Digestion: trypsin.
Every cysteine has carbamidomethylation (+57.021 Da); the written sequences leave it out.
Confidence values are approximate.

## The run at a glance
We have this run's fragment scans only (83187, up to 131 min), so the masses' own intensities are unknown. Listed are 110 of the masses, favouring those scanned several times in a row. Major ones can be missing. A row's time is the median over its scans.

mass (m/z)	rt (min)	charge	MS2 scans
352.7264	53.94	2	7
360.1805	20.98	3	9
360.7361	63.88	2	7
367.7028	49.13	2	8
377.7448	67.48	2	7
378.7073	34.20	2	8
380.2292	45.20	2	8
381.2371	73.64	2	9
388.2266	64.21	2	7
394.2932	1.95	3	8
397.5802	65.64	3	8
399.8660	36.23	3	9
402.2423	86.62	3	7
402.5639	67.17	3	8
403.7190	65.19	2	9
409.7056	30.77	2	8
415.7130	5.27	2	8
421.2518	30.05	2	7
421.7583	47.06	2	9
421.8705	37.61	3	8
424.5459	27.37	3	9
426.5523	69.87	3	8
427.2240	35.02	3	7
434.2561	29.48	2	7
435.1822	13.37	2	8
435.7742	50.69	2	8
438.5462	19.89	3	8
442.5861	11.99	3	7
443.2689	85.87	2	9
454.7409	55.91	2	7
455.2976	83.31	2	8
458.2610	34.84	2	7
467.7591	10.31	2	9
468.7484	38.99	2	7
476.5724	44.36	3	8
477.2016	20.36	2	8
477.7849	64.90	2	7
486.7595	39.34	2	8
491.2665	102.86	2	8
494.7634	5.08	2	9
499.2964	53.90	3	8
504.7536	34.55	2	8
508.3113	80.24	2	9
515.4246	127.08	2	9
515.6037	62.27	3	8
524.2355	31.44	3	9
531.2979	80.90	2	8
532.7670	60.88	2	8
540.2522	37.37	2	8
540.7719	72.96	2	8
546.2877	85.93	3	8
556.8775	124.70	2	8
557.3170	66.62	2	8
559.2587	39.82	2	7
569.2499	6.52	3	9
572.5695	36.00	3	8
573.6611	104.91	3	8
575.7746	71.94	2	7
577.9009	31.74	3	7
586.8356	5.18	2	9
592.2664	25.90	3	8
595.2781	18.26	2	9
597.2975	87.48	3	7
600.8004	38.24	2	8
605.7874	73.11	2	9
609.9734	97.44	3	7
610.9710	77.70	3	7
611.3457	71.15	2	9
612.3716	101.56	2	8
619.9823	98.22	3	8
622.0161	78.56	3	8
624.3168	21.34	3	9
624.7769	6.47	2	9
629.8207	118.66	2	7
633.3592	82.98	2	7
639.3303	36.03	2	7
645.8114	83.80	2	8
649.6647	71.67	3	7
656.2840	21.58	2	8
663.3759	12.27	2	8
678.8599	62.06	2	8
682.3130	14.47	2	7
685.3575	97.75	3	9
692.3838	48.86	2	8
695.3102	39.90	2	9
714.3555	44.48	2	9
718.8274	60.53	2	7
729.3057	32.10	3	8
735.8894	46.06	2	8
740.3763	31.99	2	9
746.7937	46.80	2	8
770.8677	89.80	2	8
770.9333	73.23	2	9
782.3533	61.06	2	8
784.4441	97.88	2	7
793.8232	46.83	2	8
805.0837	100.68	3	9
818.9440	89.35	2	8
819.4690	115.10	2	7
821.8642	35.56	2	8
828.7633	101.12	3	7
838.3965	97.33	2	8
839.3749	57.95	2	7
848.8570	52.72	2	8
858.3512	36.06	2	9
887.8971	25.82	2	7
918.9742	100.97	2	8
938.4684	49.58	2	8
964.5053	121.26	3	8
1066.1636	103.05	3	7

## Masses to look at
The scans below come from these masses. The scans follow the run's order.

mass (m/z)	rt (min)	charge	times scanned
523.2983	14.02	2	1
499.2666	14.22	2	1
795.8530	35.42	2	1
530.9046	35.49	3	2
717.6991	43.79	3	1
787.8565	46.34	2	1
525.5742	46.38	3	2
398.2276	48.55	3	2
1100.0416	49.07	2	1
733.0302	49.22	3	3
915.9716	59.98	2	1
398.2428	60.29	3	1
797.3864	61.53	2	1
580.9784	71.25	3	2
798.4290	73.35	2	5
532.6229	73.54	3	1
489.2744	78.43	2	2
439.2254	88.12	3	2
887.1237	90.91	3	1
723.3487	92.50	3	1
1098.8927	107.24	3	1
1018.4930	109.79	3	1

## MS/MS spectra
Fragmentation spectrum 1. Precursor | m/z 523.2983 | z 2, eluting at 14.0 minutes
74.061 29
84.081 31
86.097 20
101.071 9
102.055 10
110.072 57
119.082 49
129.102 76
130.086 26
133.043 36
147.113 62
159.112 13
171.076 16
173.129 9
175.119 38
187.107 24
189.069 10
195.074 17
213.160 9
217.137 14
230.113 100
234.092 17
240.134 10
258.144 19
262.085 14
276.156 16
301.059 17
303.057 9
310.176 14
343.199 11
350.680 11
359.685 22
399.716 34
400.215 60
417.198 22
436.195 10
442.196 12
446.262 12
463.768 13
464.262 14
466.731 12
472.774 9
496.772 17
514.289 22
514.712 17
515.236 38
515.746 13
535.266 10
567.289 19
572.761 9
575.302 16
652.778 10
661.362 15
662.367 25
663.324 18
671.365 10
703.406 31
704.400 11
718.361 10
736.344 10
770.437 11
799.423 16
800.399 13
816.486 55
Match: TQIKEAVEK
Confidence in the match: 99%
Peak annotations: y_1 +K (147.11), y_2 +E (276.16), y_4 +AV (446.26), y_5 +E (575.30), y_6 +K (703.41), y_7 +I (816.49), y_8++ +Q (472.77), b_2 +TQ (230.11), b_3 +I (343.20), b_6 +KEA (671.37), b_7 +V (770.44), y_1-H2O (129.10), y_1-NH3 (130.09), y_2-H2O (258.14), y_8-H2O++ (463.77), y_8-NH3++ (464.26), a_1 (74.06), p-H2O++ (514.29), K-NH3 immonium (84.08), L/I immonium (86.10), Q immonium (101.07), E immonium (102.06)

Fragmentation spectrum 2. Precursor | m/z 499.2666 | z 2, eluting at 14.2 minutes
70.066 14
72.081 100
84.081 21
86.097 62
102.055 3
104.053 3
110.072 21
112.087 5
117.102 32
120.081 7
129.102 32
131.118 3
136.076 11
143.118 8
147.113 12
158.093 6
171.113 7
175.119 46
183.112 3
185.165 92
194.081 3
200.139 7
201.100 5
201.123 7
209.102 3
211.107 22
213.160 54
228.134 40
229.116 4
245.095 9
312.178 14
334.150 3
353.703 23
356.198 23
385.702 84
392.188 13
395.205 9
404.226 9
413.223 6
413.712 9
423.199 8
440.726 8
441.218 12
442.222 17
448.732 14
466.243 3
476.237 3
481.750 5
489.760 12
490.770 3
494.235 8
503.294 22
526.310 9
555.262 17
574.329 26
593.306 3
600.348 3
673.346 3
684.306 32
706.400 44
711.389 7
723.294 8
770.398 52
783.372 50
Match: LGDHAVSAAR as its M+1 isotope
Confidence in the match: 99%
Peak annotations: y_1 +R (175.12), y_4 +SAA (404.23), y_5 +V (503.29), y_6 +A (574.33), y_7 +H (711.39), y_7++ (356.20), y_8++ +D (413.71), y_9++ +G (442.22), b_2 +LG (171.11), b_4 +DH (423.20), b_5 +A (494.24), b_6 +V (593.31), y_1-NH3 (158.09), a_2 (143.12), a_4 (395.21), a_5 (466.24), p-H2O++ (489.76), V immonium (72.08), L/I immonium (86.10), H immonium (110.07), R-NH3 immonium (112.09)

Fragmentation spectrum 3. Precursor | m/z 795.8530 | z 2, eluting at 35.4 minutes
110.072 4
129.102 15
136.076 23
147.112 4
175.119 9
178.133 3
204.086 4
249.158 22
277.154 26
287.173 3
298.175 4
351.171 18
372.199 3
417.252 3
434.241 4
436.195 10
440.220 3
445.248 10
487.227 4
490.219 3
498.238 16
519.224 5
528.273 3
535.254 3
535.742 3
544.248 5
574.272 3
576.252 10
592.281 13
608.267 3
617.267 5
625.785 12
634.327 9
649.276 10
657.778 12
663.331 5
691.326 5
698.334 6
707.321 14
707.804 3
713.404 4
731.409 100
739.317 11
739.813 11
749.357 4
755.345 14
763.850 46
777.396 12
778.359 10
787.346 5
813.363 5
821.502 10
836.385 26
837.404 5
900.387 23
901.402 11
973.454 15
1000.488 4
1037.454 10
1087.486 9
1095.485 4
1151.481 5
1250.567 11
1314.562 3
Match: IYYNHSDYVGGM[Oxidation]R
Confidence in the match: 99%
Peak annotations: y_1 +R (175.12), y_4 +GGM[Oxidation] (436.20), y_6 +YV (698.33), y_7 +D (813.36), y_8 +S (900.39), y_9 +H (1037.45), y_9++ (519.22), y_10 +N (1151.48), y_10++ (576.25), y_11 +Y (1314.56), y_11++ (657.78), y_12++ +Y (739.32), b_2 +IY (277.15), b_3 +Y (440.22), b_5 +NH (691.33), b_6 +S (778.36), y_4-CH4SO (372.20), y_7-CH4SO (749.36), y_9-CH4SO (973.45), y_9-CH4SO++ (487.23), y_10-CH4SO++ (544.25), y_11-CH4SO (1250.57), y_11-CH4SO++ (625.79), y_11-NH3++ (649.28), y_12-CH4SO++ (707.32), a_2 (249.16), a_5 (663.33), p-NH3++ (787.35), H immonium (110.07), Y immonium (136.08), y_12++ isotope (739.81)

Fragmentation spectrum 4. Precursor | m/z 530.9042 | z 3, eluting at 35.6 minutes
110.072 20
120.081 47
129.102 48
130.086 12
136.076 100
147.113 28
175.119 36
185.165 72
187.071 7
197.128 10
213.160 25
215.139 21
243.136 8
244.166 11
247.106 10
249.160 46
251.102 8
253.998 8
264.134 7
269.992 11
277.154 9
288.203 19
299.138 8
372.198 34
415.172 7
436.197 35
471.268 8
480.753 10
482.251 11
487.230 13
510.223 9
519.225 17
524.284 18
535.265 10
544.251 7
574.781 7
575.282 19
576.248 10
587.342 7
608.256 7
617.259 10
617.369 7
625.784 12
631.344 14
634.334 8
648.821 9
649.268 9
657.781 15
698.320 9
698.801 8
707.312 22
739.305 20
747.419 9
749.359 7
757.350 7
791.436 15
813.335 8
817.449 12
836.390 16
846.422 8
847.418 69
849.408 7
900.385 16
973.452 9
The same neutral mass as scan 3, in a different charge state and at about the same time. Recurring here: that scan's y_1, y_4, y_6, y_8, y_9++, y_10++, y_11++ and y_12++.
Match: IYYNHSDYVGGM[Oxidation]R
Confidence in the match: 99%
Peak annotations: y_1 +R (175.12), y_4 +GGM[Oxidation] (436.20), y_5 +V (535.27), y_6 +Y (698.32), y_8 +SD (900.39), y_9++ +H (519.23), y_10++ +N (576.25), y_11++ +Y (657.78), y_12++ +Y (739.31), b_2 +IY (277.15), y_4-CH4SO (372.20), y_5-CH4SO (471.27), y_6-CH4SO (634.33), y_7-CH4SO (749.36), y_8-CH4SO (836.39), y_9-CH4SO (973.45), y_9-CH4SO++ (487.23), y_9-H2O++ (510.22), y_10-CH4SO++ (544.25), y_11-CH4SO++ (625.78), y_11-NH3++ (649.27), y_12-CH4SO++ (707.31), a_2 (249.16), internal YNH (415.17), H immonium (110.07), Y immonium (136.08)

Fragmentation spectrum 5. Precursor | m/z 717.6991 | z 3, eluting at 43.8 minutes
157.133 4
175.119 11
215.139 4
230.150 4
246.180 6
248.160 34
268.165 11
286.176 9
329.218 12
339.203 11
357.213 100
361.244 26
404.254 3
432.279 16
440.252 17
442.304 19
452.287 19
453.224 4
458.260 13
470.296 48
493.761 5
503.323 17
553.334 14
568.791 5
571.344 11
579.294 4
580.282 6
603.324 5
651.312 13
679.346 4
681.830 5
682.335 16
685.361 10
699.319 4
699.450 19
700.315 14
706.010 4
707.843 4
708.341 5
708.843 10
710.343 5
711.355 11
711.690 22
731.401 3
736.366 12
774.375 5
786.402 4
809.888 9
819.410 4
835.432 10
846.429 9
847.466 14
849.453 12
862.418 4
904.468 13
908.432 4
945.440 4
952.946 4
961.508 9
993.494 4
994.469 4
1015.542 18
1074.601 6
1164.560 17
Match: GANTHVVGIHGNFDQAQSAVK as its M+1 isotope
Confidence in the match: 99%
Peak annotations: y_2 +VK (246.18), y_4 +SA (404.25), y_7 +QAQ (731.40), y_8 +D (846.43), y_9 +F (993.49), y_11 +GN (1164.56), y_12++ +H (651.31), y_16++ (835.43), b_6 (580.28), b_7 +V (679.35), b_8 +G (736.37), b_9 +I (849.45), b_10++ +H (493.76), b_12++ +GN (579.29), b_14++ +FD (710.34), b_15++ +Q (774.38), b_16++ +A (809.89), b_19++ +QSA (952.95), b_18-H2O++ (908.43), p-H2O+++ (711.36), p-NH3+++ (711.69)

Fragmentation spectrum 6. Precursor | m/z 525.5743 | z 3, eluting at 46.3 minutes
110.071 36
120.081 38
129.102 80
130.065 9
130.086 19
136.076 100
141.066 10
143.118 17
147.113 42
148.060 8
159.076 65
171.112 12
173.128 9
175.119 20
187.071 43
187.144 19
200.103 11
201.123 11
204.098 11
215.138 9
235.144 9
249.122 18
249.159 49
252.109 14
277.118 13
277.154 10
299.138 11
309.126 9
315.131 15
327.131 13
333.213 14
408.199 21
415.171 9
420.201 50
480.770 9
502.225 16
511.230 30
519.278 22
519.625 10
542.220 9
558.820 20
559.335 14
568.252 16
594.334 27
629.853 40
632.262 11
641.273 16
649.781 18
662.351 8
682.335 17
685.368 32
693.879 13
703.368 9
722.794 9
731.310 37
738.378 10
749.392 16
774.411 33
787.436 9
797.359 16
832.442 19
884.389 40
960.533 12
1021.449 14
Against scan 4, the neutral mass is about 15.99 Da lighter. Recurring here: scan 4's b_2 and y_1. Shifted by that mass, divided by the ion's charge: that scan's y_4 to 420.20, y_5 to 519.28, y_6 to 682.34, y_8 to 884.39, y_9++ to 511.23.
Match: IYYNHSDYVGGMR
Confidence in the match: 99%
Peak annotations: y_1 +R (175.12), y_4 +GGM (420.20), y_5 +V (519.28), y_6 +Y (682.34), y_7 +D (797.36), y_8 +S (884.39), y_9 +H (1021.45), y_9++ (511.23), y_10++ +N (568.25), y_11++ +Y (649.78), y_12++ +Y (731.31), b_2 +IY (277.15), y_9-H2O++ (502.23), y_11-NH3++ (641.27), y_12-NH3++ (722.79), a_2 (249.16), internal YNH (415.17), H immonium (110.07), Y immonium (136.08)
Likely also present: DAQAAGVKDGDIVSVK (3+, m/z 524.95): y_1 (147.11), b_2 (187.07), b_3 (315.13), y_3 (333.21), y_8 (832.44), y_9 (960.53)

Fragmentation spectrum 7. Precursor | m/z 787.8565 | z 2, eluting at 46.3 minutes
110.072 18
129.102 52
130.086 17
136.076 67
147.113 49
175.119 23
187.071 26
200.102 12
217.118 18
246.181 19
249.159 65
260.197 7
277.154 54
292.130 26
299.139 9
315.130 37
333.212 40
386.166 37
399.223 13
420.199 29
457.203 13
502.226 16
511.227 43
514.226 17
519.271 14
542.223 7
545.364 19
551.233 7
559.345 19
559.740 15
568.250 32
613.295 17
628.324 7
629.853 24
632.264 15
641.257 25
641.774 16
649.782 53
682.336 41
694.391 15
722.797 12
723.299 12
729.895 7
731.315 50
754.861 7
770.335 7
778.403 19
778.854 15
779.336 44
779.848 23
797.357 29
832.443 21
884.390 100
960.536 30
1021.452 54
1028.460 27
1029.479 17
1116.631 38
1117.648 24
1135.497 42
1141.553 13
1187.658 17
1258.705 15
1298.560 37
The same neutral mass as scan 6, in a different charge state and at about the same time. Shared peaks include scan 6's y_6, y_7, y_8, y_9, y_9++, y_10++, y_11++ and y_12++.
Match: IYYNHSDYVGGMR
Confidence in the match: 99%
Peak annotations: y_1 +R (175.12), y_4 +GGM (420.20), y_5 +V (519.27), y_6 +Y (682.34), y_7 +D (797.36), y_8 +S (884.39), y_9 +H (1021.45), y_9++ (511.23), y_10 +N (1135.50), y_10++ (568.25), y_11 +Y (1298.56), y_11++ (649.78), y_12++ +Y (731.32), b_2 +IY (277.15), y_9-H2O++ (502.23), y_10-NH3++ (559.74), y_12-NH3++ (722.80), a_2 (249.16), p-H2O++ (778.85), p-NH3++ (779.34), H immonium (110.07), Y immonium (136.08), y_12-NH3++ isotope (723.30)
Likely also present: DAQAAGVKDGDIVSVK (2+, m/z 786.92): y_1 (147.11), b_2 (187.07), y_2 (246.18), b_3 (315.13), y_3 (333.21), b_4 (386.17), b_5 (457.20), b_6 (514.23), y_5 (545.36), b_7 (613.30), y_8 (832.44), y_9 (960.54), b_11 (1028.46), y_11 (1116.63), b_12 (1141.55), y_12 (1187.66), y_13 (1258.71)

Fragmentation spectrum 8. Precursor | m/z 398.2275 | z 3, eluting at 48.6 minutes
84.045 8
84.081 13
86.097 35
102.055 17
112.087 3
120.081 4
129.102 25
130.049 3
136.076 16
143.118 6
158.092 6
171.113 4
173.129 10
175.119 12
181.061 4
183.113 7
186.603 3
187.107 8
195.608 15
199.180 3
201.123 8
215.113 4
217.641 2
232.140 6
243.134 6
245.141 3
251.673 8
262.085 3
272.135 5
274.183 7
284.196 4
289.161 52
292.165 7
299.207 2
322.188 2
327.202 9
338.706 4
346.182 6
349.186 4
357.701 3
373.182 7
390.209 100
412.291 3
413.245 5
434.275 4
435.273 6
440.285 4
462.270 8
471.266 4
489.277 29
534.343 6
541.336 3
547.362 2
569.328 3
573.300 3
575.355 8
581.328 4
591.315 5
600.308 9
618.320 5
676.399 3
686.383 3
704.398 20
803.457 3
Match: YKGILEVTGGR
Confidence in the match: 95%
Peak annotations: y_1 +R (175.12), y_2 +G (232.14), y_3 +G (289.16), y_4 +T (390.21), y_4++ (195.61), y_5 +V (489.28), y_5++ (245.14), y_6 +E (618.32), b_2 +YK (292.17), b_3 +G (349.19), b_4 +I (462.27), b_5 +L (575.36), b_6 +E (704.40), b_7 +V (803.46), y_1-NH3 (158.09), y_2-NH3 (215.11), y_3-NH3 (272.14), y_4-NH3 (373.18), y_4-H2O++ (186.60), y_5-H2O (471.27), y_6-H2O (600.31), b_6-H2O (686.38), a_4 (434.28), a_5 (547.36), a_6 (676.40), internal GI-CO (143.12), internal GI (171.11), internal VT-CO (173.13), internal VT-H2O (183.11), internal VT (201.12), internal LE (243.13), internal GIL (284.20), internal KGI (299.21), internal KGIL (412.29), E-H2O immonium (84.05), K-NH3 immonium (84.08), L/I immonium (86.10), E immonium (102.06), R-NH3 immonium (112.09), Y immonium (136.08)

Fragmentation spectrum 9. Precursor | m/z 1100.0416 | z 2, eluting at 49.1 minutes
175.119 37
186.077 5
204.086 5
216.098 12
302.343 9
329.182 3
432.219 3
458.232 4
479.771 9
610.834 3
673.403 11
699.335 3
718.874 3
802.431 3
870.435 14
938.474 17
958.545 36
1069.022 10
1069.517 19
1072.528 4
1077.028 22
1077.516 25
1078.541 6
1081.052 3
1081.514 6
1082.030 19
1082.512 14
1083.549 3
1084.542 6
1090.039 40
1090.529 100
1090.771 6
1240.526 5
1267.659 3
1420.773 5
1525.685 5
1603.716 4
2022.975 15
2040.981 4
Match: SQLETTTSEFDREKLQER as its M+2 isotope
Confidence in the match: 99%
Peak annotations: y_1 +R (175.12), y_3 +QE (432.22), y_5 +KL (673.40), y_6 +E (802.43), y_7 +R (958.55), y_9++ +FD (610.83), y_11++ +SE (718.87), y_14++ +TTT (870.44), b_2 +SQ (216.10), b_3 +L (329.18), b_4 +E (458.23), b_17 (2022.98), b_16-H2O++ (938.47), p-H2O++ (1090.04), p-NH3++ (1090.53)

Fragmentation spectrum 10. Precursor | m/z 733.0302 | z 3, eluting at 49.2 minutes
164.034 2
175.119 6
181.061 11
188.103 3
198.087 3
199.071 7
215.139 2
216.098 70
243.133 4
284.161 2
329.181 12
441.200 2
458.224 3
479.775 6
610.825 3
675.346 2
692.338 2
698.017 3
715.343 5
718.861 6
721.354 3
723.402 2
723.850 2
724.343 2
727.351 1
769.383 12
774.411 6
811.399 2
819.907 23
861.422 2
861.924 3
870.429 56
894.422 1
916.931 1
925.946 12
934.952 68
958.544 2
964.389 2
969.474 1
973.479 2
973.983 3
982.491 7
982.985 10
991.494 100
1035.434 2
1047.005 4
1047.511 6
Match: SQLETTTSEFDREKLQER
Confidence in the match: 99%
Peak annotations: y_1 +R (175.12), y_7 (958.54), y_7++ (479.78), y_9++ +FD (610.83), y_10++ +E (675.35), y_11++ +S (718.86), y_12++ +T (769.38), y_13++ +T (819.91), y_14++ +T (870.43), y_15++ +E (934.95), y_16++ +L (991.49), b_2 +SQ (216.10), b_3 +L (329.18), b_4 +E (458.22), y_13-NH3++ (811.40), y_14-H2O++ (861.42), y_14-NH3++ (861.92), y_15-H2O++ (925.95), y_16-H2O++ (982.49), y_16-NH3++ (982.99), y_17-NH3++ (1047.01), b_2-H2O (198.09), b_2-NH3 (199.07), b_4-NH3 (441.20), a_2 (188.10), p-NH3+++ (727.35), internal LE-CO (215.14), internal LE (243.13), y_17-NH3++ isotope (1047.51)

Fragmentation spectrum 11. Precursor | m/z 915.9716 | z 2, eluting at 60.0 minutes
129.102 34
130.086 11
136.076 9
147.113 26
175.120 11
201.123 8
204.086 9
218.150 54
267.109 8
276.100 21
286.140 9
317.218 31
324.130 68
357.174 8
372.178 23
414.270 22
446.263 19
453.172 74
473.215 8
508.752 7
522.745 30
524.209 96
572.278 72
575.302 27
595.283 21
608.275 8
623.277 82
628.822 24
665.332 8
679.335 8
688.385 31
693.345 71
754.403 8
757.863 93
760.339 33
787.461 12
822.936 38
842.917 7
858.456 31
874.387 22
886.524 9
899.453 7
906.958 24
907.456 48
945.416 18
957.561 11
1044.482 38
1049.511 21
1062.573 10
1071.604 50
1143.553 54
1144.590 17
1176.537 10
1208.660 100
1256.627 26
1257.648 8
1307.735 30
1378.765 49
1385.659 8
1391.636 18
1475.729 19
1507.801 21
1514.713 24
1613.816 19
Match: DAHEAVHNAVVLEEVAK
Confidence in the match: 99%
Peak annotations: y_1 +K (147.11), y_2 +A (218.15), y_3 +V (317.22), y_4 +E (446.26), y_5 +E (575.30), y_6 +L (688.39), y_7 +V (787.46), y_8 +V (886.52), y_9 +A (957.56), y_10 +N (1071.60), y_11 +H (1208.66), y_12 +V (1307.74), y_13 +A (1378.77), y_14 +E (1507.80), y_14++ (754.40), y_15++ +H (822.94), y_16++ +A (858.46), b_3 +DAH (324.13), b_4 +E (453.17), b_5 +A (524.21), b_6 +V (623.28), b_7 +H (760.34), b_8 +N (874.39), b_9 +A (945.42), b_9++ (473.22), b_10 +V (1044.48), b_10++ (522.75), b_11 +V (1143.55), b_11++ (572.28), b_12 +L (1256.63), b_12++ (628.82), b_13++ +E (693.35), b_14 +E (1514.71), b_14++ (757.86), b_16++ +VA (842.92), y_1-H2O (129.10), y_1-NH3 (130.09), y_2-NH3 (201.12), a_6 (595.28), p-H2O++ (906.96), p-NH3++ (907.46), internal HE (267.11), internal LEE (372.18)

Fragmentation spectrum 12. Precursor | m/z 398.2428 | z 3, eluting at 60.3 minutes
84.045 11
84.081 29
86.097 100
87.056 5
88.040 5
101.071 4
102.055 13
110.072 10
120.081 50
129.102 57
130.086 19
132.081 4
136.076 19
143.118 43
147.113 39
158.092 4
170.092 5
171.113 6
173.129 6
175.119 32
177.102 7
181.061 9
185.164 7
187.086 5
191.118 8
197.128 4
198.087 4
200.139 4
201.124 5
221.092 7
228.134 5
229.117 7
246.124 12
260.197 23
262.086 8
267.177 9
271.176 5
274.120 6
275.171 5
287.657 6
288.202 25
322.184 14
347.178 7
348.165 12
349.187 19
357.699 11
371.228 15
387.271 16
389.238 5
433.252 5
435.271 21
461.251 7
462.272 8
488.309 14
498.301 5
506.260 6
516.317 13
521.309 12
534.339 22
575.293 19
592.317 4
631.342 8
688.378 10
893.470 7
Match: QVHINIVEIK
Confidence in the match: 90%
Peak annotations: y_1 +K (147.11), y_2 +I (260.20), y_3 +E (389.24), y_4 +V (488.31), b_2 +QV (228.13), b_5 +HIN (592.32), y_1-H2O (129.10), y_1-NH3 (130.09), y_3-H2O (371.23), b_3-NH3 (348.17), b_4-NH3 (461.25), b_5-NH3 (575.29), b_5-H2O++ (287.66), b_6-NH3 (688.38), a_1 (101.07), a_2 (200.14), E-H2O immonium (84.05), K-NH3 immonium (84.08), L/I immonium (86.10), N immonium (87.06), E immonium (102.06), H immonium (110.07)
Likely also present: GIKYVDEVIR (3+, m/z 397.90): b_2 (171.11), y_1 (175.12), y_2 (288.20), y_3 (387.27), b_4 (462.27), y_4 (516.32), y_5 (631.34), y_7 (893.47)

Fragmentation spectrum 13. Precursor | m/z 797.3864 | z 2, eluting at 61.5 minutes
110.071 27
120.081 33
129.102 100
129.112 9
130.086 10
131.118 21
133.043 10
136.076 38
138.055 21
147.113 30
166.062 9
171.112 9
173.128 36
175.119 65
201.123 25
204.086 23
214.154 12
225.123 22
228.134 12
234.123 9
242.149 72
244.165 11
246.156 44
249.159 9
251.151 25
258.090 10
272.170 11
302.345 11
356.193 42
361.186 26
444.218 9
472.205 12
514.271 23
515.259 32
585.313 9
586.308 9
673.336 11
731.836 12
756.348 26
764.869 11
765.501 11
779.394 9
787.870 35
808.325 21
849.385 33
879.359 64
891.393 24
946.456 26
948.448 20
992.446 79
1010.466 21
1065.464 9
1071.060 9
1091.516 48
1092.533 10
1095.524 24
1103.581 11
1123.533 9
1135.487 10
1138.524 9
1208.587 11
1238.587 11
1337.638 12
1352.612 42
Match: IQNFVIACQNGDSK
Confidence in the match: 99%
Peak annotations: y_1 +K (147.11), y_7 (808.33), y_8 +A (879.36), y_9 +I (992.45), y_10 +V (1091.52), y_11 +F (1238.59), y_12 +N (1352.61), b_2 +IQ (242.15), b_3 +N (356.19), y_1-H2O (129.10), y_1-NH3 (130.09), y_13-H2O++ (731.84), b_2-NH3 (225.12), a_2 (214.15), internal NFV (361.19), F immonium (120.08), C(cam) immonium (133.04)

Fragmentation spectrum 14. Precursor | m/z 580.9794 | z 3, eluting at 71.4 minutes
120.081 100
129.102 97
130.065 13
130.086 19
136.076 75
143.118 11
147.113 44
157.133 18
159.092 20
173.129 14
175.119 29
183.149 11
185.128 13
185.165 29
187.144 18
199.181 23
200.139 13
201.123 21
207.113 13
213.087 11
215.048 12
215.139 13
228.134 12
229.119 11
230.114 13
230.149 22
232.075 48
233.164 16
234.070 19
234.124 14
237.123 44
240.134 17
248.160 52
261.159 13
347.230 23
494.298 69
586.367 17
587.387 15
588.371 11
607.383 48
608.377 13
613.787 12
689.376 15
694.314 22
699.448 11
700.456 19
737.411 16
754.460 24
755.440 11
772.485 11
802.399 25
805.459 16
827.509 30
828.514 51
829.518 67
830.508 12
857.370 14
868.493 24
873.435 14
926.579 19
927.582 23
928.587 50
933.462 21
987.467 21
Match: TKVEETGGANFIFVTK
Confidence in the match: 99%
Peak annotations: y_1 +K (147.11), y_2 +T (248.16), y_3 +V (347.23), y_4 +F (494.30), y_5 +I (607.38), y_6 +F (754.46), y_7 +N (868.49), b_2 +TK (230.15), b_8 (802.40), b_9 +A (873.44), b_10 +N (987.47), y_1-H2O (129.10), y_1-NH3 (130.09), F immonium (120.08)

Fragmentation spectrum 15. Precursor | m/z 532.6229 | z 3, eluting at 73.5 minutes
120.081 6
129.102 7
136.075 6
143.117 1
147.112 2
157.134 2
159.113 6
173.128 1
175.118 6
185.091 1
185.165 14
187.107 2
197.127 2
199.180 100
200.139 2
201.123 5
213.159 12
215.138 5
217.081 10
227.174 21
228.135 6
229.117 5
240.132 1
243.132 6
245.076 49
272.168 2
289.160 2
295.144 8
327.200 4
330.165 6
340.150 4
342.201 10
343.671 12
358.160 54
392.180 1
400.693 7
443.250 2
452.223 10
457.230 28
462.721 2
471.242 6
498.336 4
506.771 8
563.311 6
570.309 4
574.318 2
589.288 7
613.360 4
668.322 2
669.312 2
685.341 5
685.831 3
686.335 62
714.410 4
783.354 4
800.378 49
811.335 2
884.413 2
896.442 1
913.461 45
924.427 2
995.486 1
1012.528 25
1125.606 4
Match: LIDEIVINPHYNR
Confidence in the match: 99%
Peak annotations: y_1 +R (175.12), y_2 +N (289.16), y_3 +Y (452.22), y_4 +H (589.29), y_4++ (295.14), y_5 +P (686.34), y_5++ (343.67), y_6 +N (800.38), y_6++ (400.69), y_7 +I (913.46), y_7++ (457.23), y_8 +V (1012.53), y_8++ (506.77), y_9 +I (1125.61), y_9++ (563.31), y_11++ +DE (685.34), b_2 +LI (227.17), b_3 +D (342.20), b_4 +E (471.24), y_5-NH3 (669.31), y_6-NH3 (783.35), y_6-NH3++ (392.18), y_7-NH3 (896.44), a_2 (199.18), a_4 (443.25), internal IV-CO (185.17), internal IN-CO (200.14), internal ID-CO (201.12), internal IV (213.16), internal EI-CO (215.14), internal DE-CO (217.08), internal IN (228.14), internal ID (229.12), internal EI (243.13), internal DE (245.08), internal VIN (327.20), internal IDE-H2O (340.15), internal IDE (358.16), Y immonium (136.08)

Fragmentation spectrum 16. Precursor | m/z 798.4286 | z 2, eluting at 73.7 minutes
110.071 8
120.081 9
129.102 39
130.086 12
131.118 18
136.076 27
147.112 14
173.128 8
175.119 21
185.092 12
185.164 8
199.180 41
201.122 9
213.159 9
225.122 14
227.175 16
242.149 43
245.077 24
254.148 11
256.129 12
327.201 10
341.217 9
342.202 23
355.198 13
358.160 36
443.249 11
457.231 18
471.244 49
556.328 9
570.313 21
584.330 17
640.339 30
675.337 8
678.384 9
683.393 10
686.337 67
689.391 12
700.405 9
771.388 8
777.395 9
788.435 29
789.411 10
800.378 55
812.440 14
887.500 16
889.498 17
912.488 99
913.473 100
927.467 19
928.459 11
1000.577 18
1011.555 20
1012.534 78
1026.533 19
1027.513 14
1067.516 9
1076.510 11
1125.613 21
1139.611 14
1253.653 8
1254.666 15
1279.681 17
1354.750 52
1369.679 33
The same neutral mass as scan 15, in a different charge state and at about the same time. Recurring here: that scan's b_4, y_1, y_5, y_6, y_7, y_7++, y_8 and y_9.
Match: LIDEIVINPHYNR
Confidence in the match: 99%
Peak annotations: y_1 +R (175.12), y_5 (686.34), y_6 +N (800.38), y_7 +I (913.47), y_7++ (457.23), y_8 +V (1012.53), y_9 +I (1125.61), y_10 +E (1254.67), y_11 +D (1369.68), b_2 +LI (227.18), b_3 +D (342.20), b_4 +E (471.24), b_5 +I (584.33), b_6 +V (683.39), a_2 (199.18), a_4 (443.25), p-H2O++ (789.41), internal IV-CO (185.16), internal IV (213.16), internal DE (245.08), internal VIN (327.20), internal IDE (358.16), H immonium (110.07), Y immonium (136.08)
Likely also present: LQTNGAVPDVLQQGR (2+, m/z 798.43): b_2 (242.15), y_6 (700.41), y_8 (912.49), y_9 (1011.56), y_11 (1139.61), y_12 (1253.65)

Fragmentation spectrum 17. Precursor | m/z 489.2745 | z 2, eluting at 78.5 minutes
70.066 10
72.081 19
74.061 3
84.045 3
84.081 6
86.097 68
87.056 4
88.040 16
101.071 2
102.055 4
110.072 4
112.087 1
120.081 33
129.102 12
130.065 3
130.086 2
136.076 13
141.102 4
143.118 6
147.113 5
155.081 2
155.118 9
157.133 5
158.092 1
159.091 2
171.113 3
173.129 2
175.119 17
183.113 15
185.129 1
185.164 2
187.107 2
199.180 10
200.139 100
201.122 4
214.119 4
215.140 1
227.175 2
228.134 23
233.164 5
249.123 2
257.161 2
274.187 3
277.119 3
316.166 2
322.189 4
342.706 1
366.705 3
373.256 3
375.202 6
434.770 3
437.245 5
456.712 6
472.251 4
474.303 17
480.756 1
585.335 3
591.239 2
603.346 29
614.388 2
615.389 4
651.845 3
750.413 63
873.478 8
Match: NLFETVVR
Confidence in the match: 99%
Peak annotations: y_1 +R (175.12), y_2 +V (274.19), y_3 +V (373.26), y_4 +T (474.30), y_5 +E (603.35), y_6 +F (750.41), b_2 +NL (228.13), b_3 +F (375.20), y_1-NH3 (158.09), y_2-NH3 (257.16), y_5-H2O (585.34), y_6-H2O++ (366.71), a_1 (87.06), a_2 (200.14), p-NH3++ (480.76), internal TV-CO (173.13), internal TV-H2O (183.11), internal TV (201.12), internal FE-CO (249.12), internal FE (277.12), V immonium (72.08), T immonium (74.06), E-H2O immonium (84.05), L/I immonium (86.10), E immonium (102.06), R-NH3 immonium (112.09), F immonium (120.08)

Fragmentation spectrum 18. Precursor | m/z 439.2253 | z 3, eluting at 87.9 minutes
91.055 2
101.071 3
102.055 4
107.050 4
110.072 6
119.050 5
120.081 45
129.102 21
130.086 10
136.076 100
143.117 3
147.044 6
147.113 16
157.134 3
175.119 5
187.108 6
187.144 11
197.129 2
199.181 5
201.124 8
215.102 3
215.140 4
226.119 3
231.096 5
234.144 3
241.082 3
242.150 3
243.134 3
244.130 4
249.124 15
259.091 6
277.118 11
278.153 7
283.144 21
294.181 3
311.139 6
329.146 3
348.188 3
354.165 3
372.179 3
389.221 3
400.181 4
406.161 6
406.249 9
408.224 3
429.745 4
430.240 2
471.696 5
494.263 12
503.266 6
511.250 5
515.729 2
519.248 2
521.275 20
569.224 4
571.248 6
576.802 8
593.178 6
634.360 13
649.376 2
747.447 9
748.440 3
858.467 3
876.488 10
Match: YFEQ[Deamidated]LIDKMK
Confidence in the match: 99%
Peak annotations: y_1 +K (147.11), y_2 +M (278.15), y_3 +K (406.25), y_4 +D (521.28), y_5 +I (634.36), y_6 +L (747.45), y_7 +Q[Deamidated] (876.49), y_8++ +E (503.27), y_9++ +F (576.80), b_2 +YF (311.14), b_4 +EQ[Deamidated] (569.22), y_1-H2O (129.10), y_1-NH3 (130.09), y_3-NH3 (389.22), y_7-H2O++ (429.75), y_8-H2O++ (494.26), b_8-NH3++ (511.25), a_2 (283.14), internal Q[Deamidated]L-CO (215.14), internal EQ[Deamidated]-CO (231.10), internal EQ[Deamidated]-H2O (241.08), internal Q[Deamidated]L (243.13), internal DK (244.13), internal FE-CO (249.12), internal EQ[Deamidated] (259.09), internal FE (277.12), internal EQ[Deamidated]L-H2O (354.17), internal EQ[Deamidated]L (372.18), internal FEQ[Deamidated] (406.16), internal FEQ[Deamidated]L (519.25), E immonium (102.06), F immonium (120.08), Y immonium (136.08)

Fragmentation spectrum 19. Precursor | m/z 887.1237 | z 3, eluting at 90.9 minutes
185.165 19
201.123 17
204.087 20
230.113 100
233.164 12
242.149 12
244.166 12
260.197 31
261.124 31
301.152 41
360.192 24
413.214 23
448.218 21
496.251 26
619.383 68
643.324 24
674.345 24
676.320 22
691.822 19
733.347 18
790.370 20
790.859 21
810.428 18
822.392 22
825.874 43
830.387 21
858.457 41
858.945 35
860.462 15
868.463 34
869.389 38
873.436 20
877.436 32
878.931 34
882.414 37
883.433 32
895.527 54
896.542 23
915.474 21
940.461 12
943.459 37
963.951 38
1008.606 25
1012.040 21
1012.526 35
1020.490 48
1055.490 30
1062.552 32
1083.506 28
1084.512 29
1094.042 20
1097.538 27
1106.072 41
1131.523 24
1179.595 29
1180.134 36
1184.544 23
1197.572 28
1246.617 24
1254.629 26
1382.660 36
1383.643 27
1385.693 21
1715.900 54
Match: TGAAFSTGHIPHGCANAIYLPYVIK as its M+1 isotope
Confidence in the match: 99%
Peak annotations: y_2 +IK (260.20), y_5 +PYV (619.38), y_7 +YL (895.53), y_8 +I (1008.61), y_15 (1715.90), y_15++ (858.46), y_18++ +GHI (1012.04), y_19++ +T (1062.55), y_20++ +S (1106.07), y_21++ +F (1179.60), b_3 +TGA (230.11), b_4 +A (301.15), b_5 +F (448.22), b_9 (830.39), b_10 +I (943.46), b_15++ (733.35), b_16++ +N (790.37), b_17++ +A (825.87), b_18++ +I (882.41), b_19++ +Y (963.95), b_20++ +L (1020.49), y_20-NH3++ (1097.54), internal PY (261.12), internal PYV (360.19)

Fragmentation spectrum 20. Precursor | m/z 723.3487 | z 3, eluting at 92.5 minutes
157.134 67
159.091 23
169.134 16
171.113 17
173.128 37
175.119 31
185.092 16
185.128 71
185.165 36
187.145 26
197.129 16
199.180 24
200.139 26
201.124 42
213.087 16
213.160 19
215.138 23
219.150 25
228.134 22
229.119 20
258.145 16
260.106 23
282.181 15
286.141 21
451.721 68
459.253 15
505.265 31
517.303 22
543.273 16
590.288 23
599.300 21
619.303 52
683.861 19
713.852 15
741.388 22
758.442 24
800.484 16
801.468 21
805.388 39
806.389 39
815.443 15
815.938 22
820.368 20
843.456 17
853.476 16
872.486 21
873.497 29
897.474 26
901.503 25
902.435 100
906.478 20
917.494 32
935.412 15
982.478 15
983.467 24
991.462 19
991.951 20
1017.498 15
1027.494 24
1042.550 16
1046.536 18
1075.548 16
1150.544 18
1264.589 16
Match: IALSMKFDDENPWNGATEK as its M+2 isotope
Confidence in the match: 90%
Peak annotations: y_5 (505.27), y_6 +N (619.30), y_7 +W (805.39), y_8 +P (902.44), y_8++ (451.72), y_17++ (991.46), b_2 +IA (185.13), b_8 (906.48), b_10 +DE (1150.54), b_11 +N (1264.59), y_2-H2O (258.15), a_2 (157.13), W immonium (159.09), y_7 isotope (806.39)

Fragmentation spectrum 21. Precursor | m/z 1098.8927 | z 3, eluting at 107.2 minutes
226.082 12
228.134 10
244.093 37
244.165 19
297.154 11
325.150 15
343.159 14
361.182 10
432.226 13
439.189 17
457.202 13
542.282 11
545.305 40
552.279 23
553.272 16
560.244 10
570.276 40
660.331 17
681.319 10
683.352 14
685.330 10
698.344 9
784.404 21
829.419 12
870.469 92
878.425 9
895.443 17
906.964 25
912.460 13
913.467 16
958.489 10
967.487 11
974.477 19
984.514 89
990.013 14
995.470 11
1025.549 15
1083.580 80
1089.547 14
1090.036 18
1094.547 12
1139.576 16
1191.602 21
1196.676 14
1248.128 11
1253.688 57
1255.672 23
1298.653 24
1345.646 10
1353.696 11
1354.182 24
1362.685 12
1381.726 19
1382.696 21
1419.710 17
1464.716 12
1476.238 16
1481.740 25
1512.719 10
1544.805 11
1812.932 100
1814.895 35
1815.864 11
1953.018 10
Match: ENVNLQTLGFEHVPGNYQGIVNPIDIAGER as its M+1 isotope
Confidence in the match: 99%
Peak annotations: y_3 +GER (361.18), y_4 +A (432.23), y_5 +I (545.31), y_6 +D (660.33), y_8 +PI (870.47), y_9 +N (984.51), y_10 +V (1083.58), y_11 +I (1196.68), y_12 +G (1253.69), y_13 +Q (1381.73), y_14 +Y (1544.81), y_17 +PGN (1812.93), y_17++ (906.96), y_20++ +EHV (1089.55), y_22++ +GF (1191.60), y_23++ +L (1248.13), y_24++ +T (1298.65), y_25++ +Q (1362.69), y_27++ +NL (1476.24), b_2 +EN (244.09), b_3 +V (343.16), b_4 +N (457.20), b_6 +LQ (698.34), b_8 +TL (912.46), b_12 (1382.70), b_13 +V (1481.74), y_9-NH3 (967.49), y_25-H2O++ (1353.70), y_25-NH3++ (1354.18), b_2-H2O (226.08), b_3-H2O (325.15), b_4-H2O (439.19), b_5-H2O (552.28), b_5-NH3 (553.27), b_6-NH3 (681.32), b_8-NH3 (895.44), b_13-NH3 (1464.72), internal NL (228.13), internal PGNYQ (560.24), b_8 isotope (913.47)

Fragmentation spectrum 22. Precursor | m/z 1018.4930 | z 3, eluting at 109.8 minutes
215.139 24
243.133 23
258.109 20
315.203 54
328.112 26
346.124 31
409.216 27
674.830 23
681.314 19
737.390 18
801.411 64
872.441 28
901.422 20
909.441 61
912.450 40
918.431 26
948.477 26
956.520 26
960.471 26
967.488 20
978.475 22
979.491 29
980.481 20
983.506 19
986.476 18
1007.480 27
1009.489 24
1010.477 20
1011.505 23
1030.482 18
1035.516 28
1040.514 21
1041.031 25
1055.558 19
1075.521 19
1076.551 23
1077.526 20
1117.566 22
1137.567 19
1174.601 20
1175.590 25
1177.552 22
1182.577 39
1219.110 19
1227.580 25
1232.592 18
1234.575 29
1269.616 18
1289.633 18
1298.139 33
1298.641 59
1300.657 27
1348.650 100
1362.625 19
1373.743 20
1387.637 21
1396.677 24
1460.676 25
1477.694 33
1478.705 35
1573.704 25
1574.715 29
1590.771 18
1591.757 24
Match: QAIGGGFADTWQEVIEPDNIGDQTVYAR as its M+3 isotope
Confidence in the match: 90%
Peak annotations: y_3 +YAR (409.22), y_6 +QTV (737.39), y_8 +GD (909.44), y_12 (1348.65), y_12++ (674.83), y_13 +E (1477.69), y_14 +I (1590.77), b_10 (918.43), b_14 (1460.68), y_11-NH3 (1234.58), y_13 isotope (1478.71)

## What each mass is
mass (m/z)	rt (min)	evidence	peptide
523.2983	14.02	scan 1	TQIKEAVEK
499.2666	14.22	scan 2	LGDHAVSAAR as its M+1 isotope
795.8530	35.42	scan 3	IYYNHSDYVGGM[Oxidation]R
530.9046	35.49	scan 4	IYYNHSDYVGGM[Oxidation]R
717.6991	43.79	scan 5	GANTHVVGIHGNFDQAQSAVK as its M+1 isotope
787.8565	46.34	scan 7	IYYNHSDYVGGMR
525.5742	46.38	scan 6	IYYNHSDYVGGMR
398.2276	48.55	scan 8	YKGILEVTGGR
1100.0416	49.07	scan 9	SQLETTTSEFDREKLQER as its M+2 isotope
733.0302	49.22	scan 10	SQLETTTSEFDREKLQER
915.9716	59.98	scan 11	DAHEAVHNAVVLEEVAK
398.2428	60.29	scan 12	QVHINIVEIK
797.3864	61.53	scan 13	IQNFVIACQNGDSK
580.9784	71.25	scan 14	TKVEETGGANFIFVTK
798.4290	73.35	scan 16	LIDEIVINPHYNR
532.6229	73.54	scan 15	LIDEIVINPHYNR
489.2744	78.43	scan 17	NLFETVVR
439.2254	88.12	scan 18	YFEQ[Deamidated]LIDKMK
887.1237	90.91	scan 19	TGAAFSTGHIPHGCANAIYLPYVIK as its M+1 isotope
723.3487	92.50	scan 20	IALSMKFDDENPWNGATEK as its M+2 isotope
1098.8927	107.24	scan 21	ENVNLQTLGFEHVPGNYQGIVNPIDIAGER as its M+1 isotope
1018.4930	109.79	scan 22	QAIGGGFADTWQEVIEPDNIGDQTVYAR as its M+3 isotope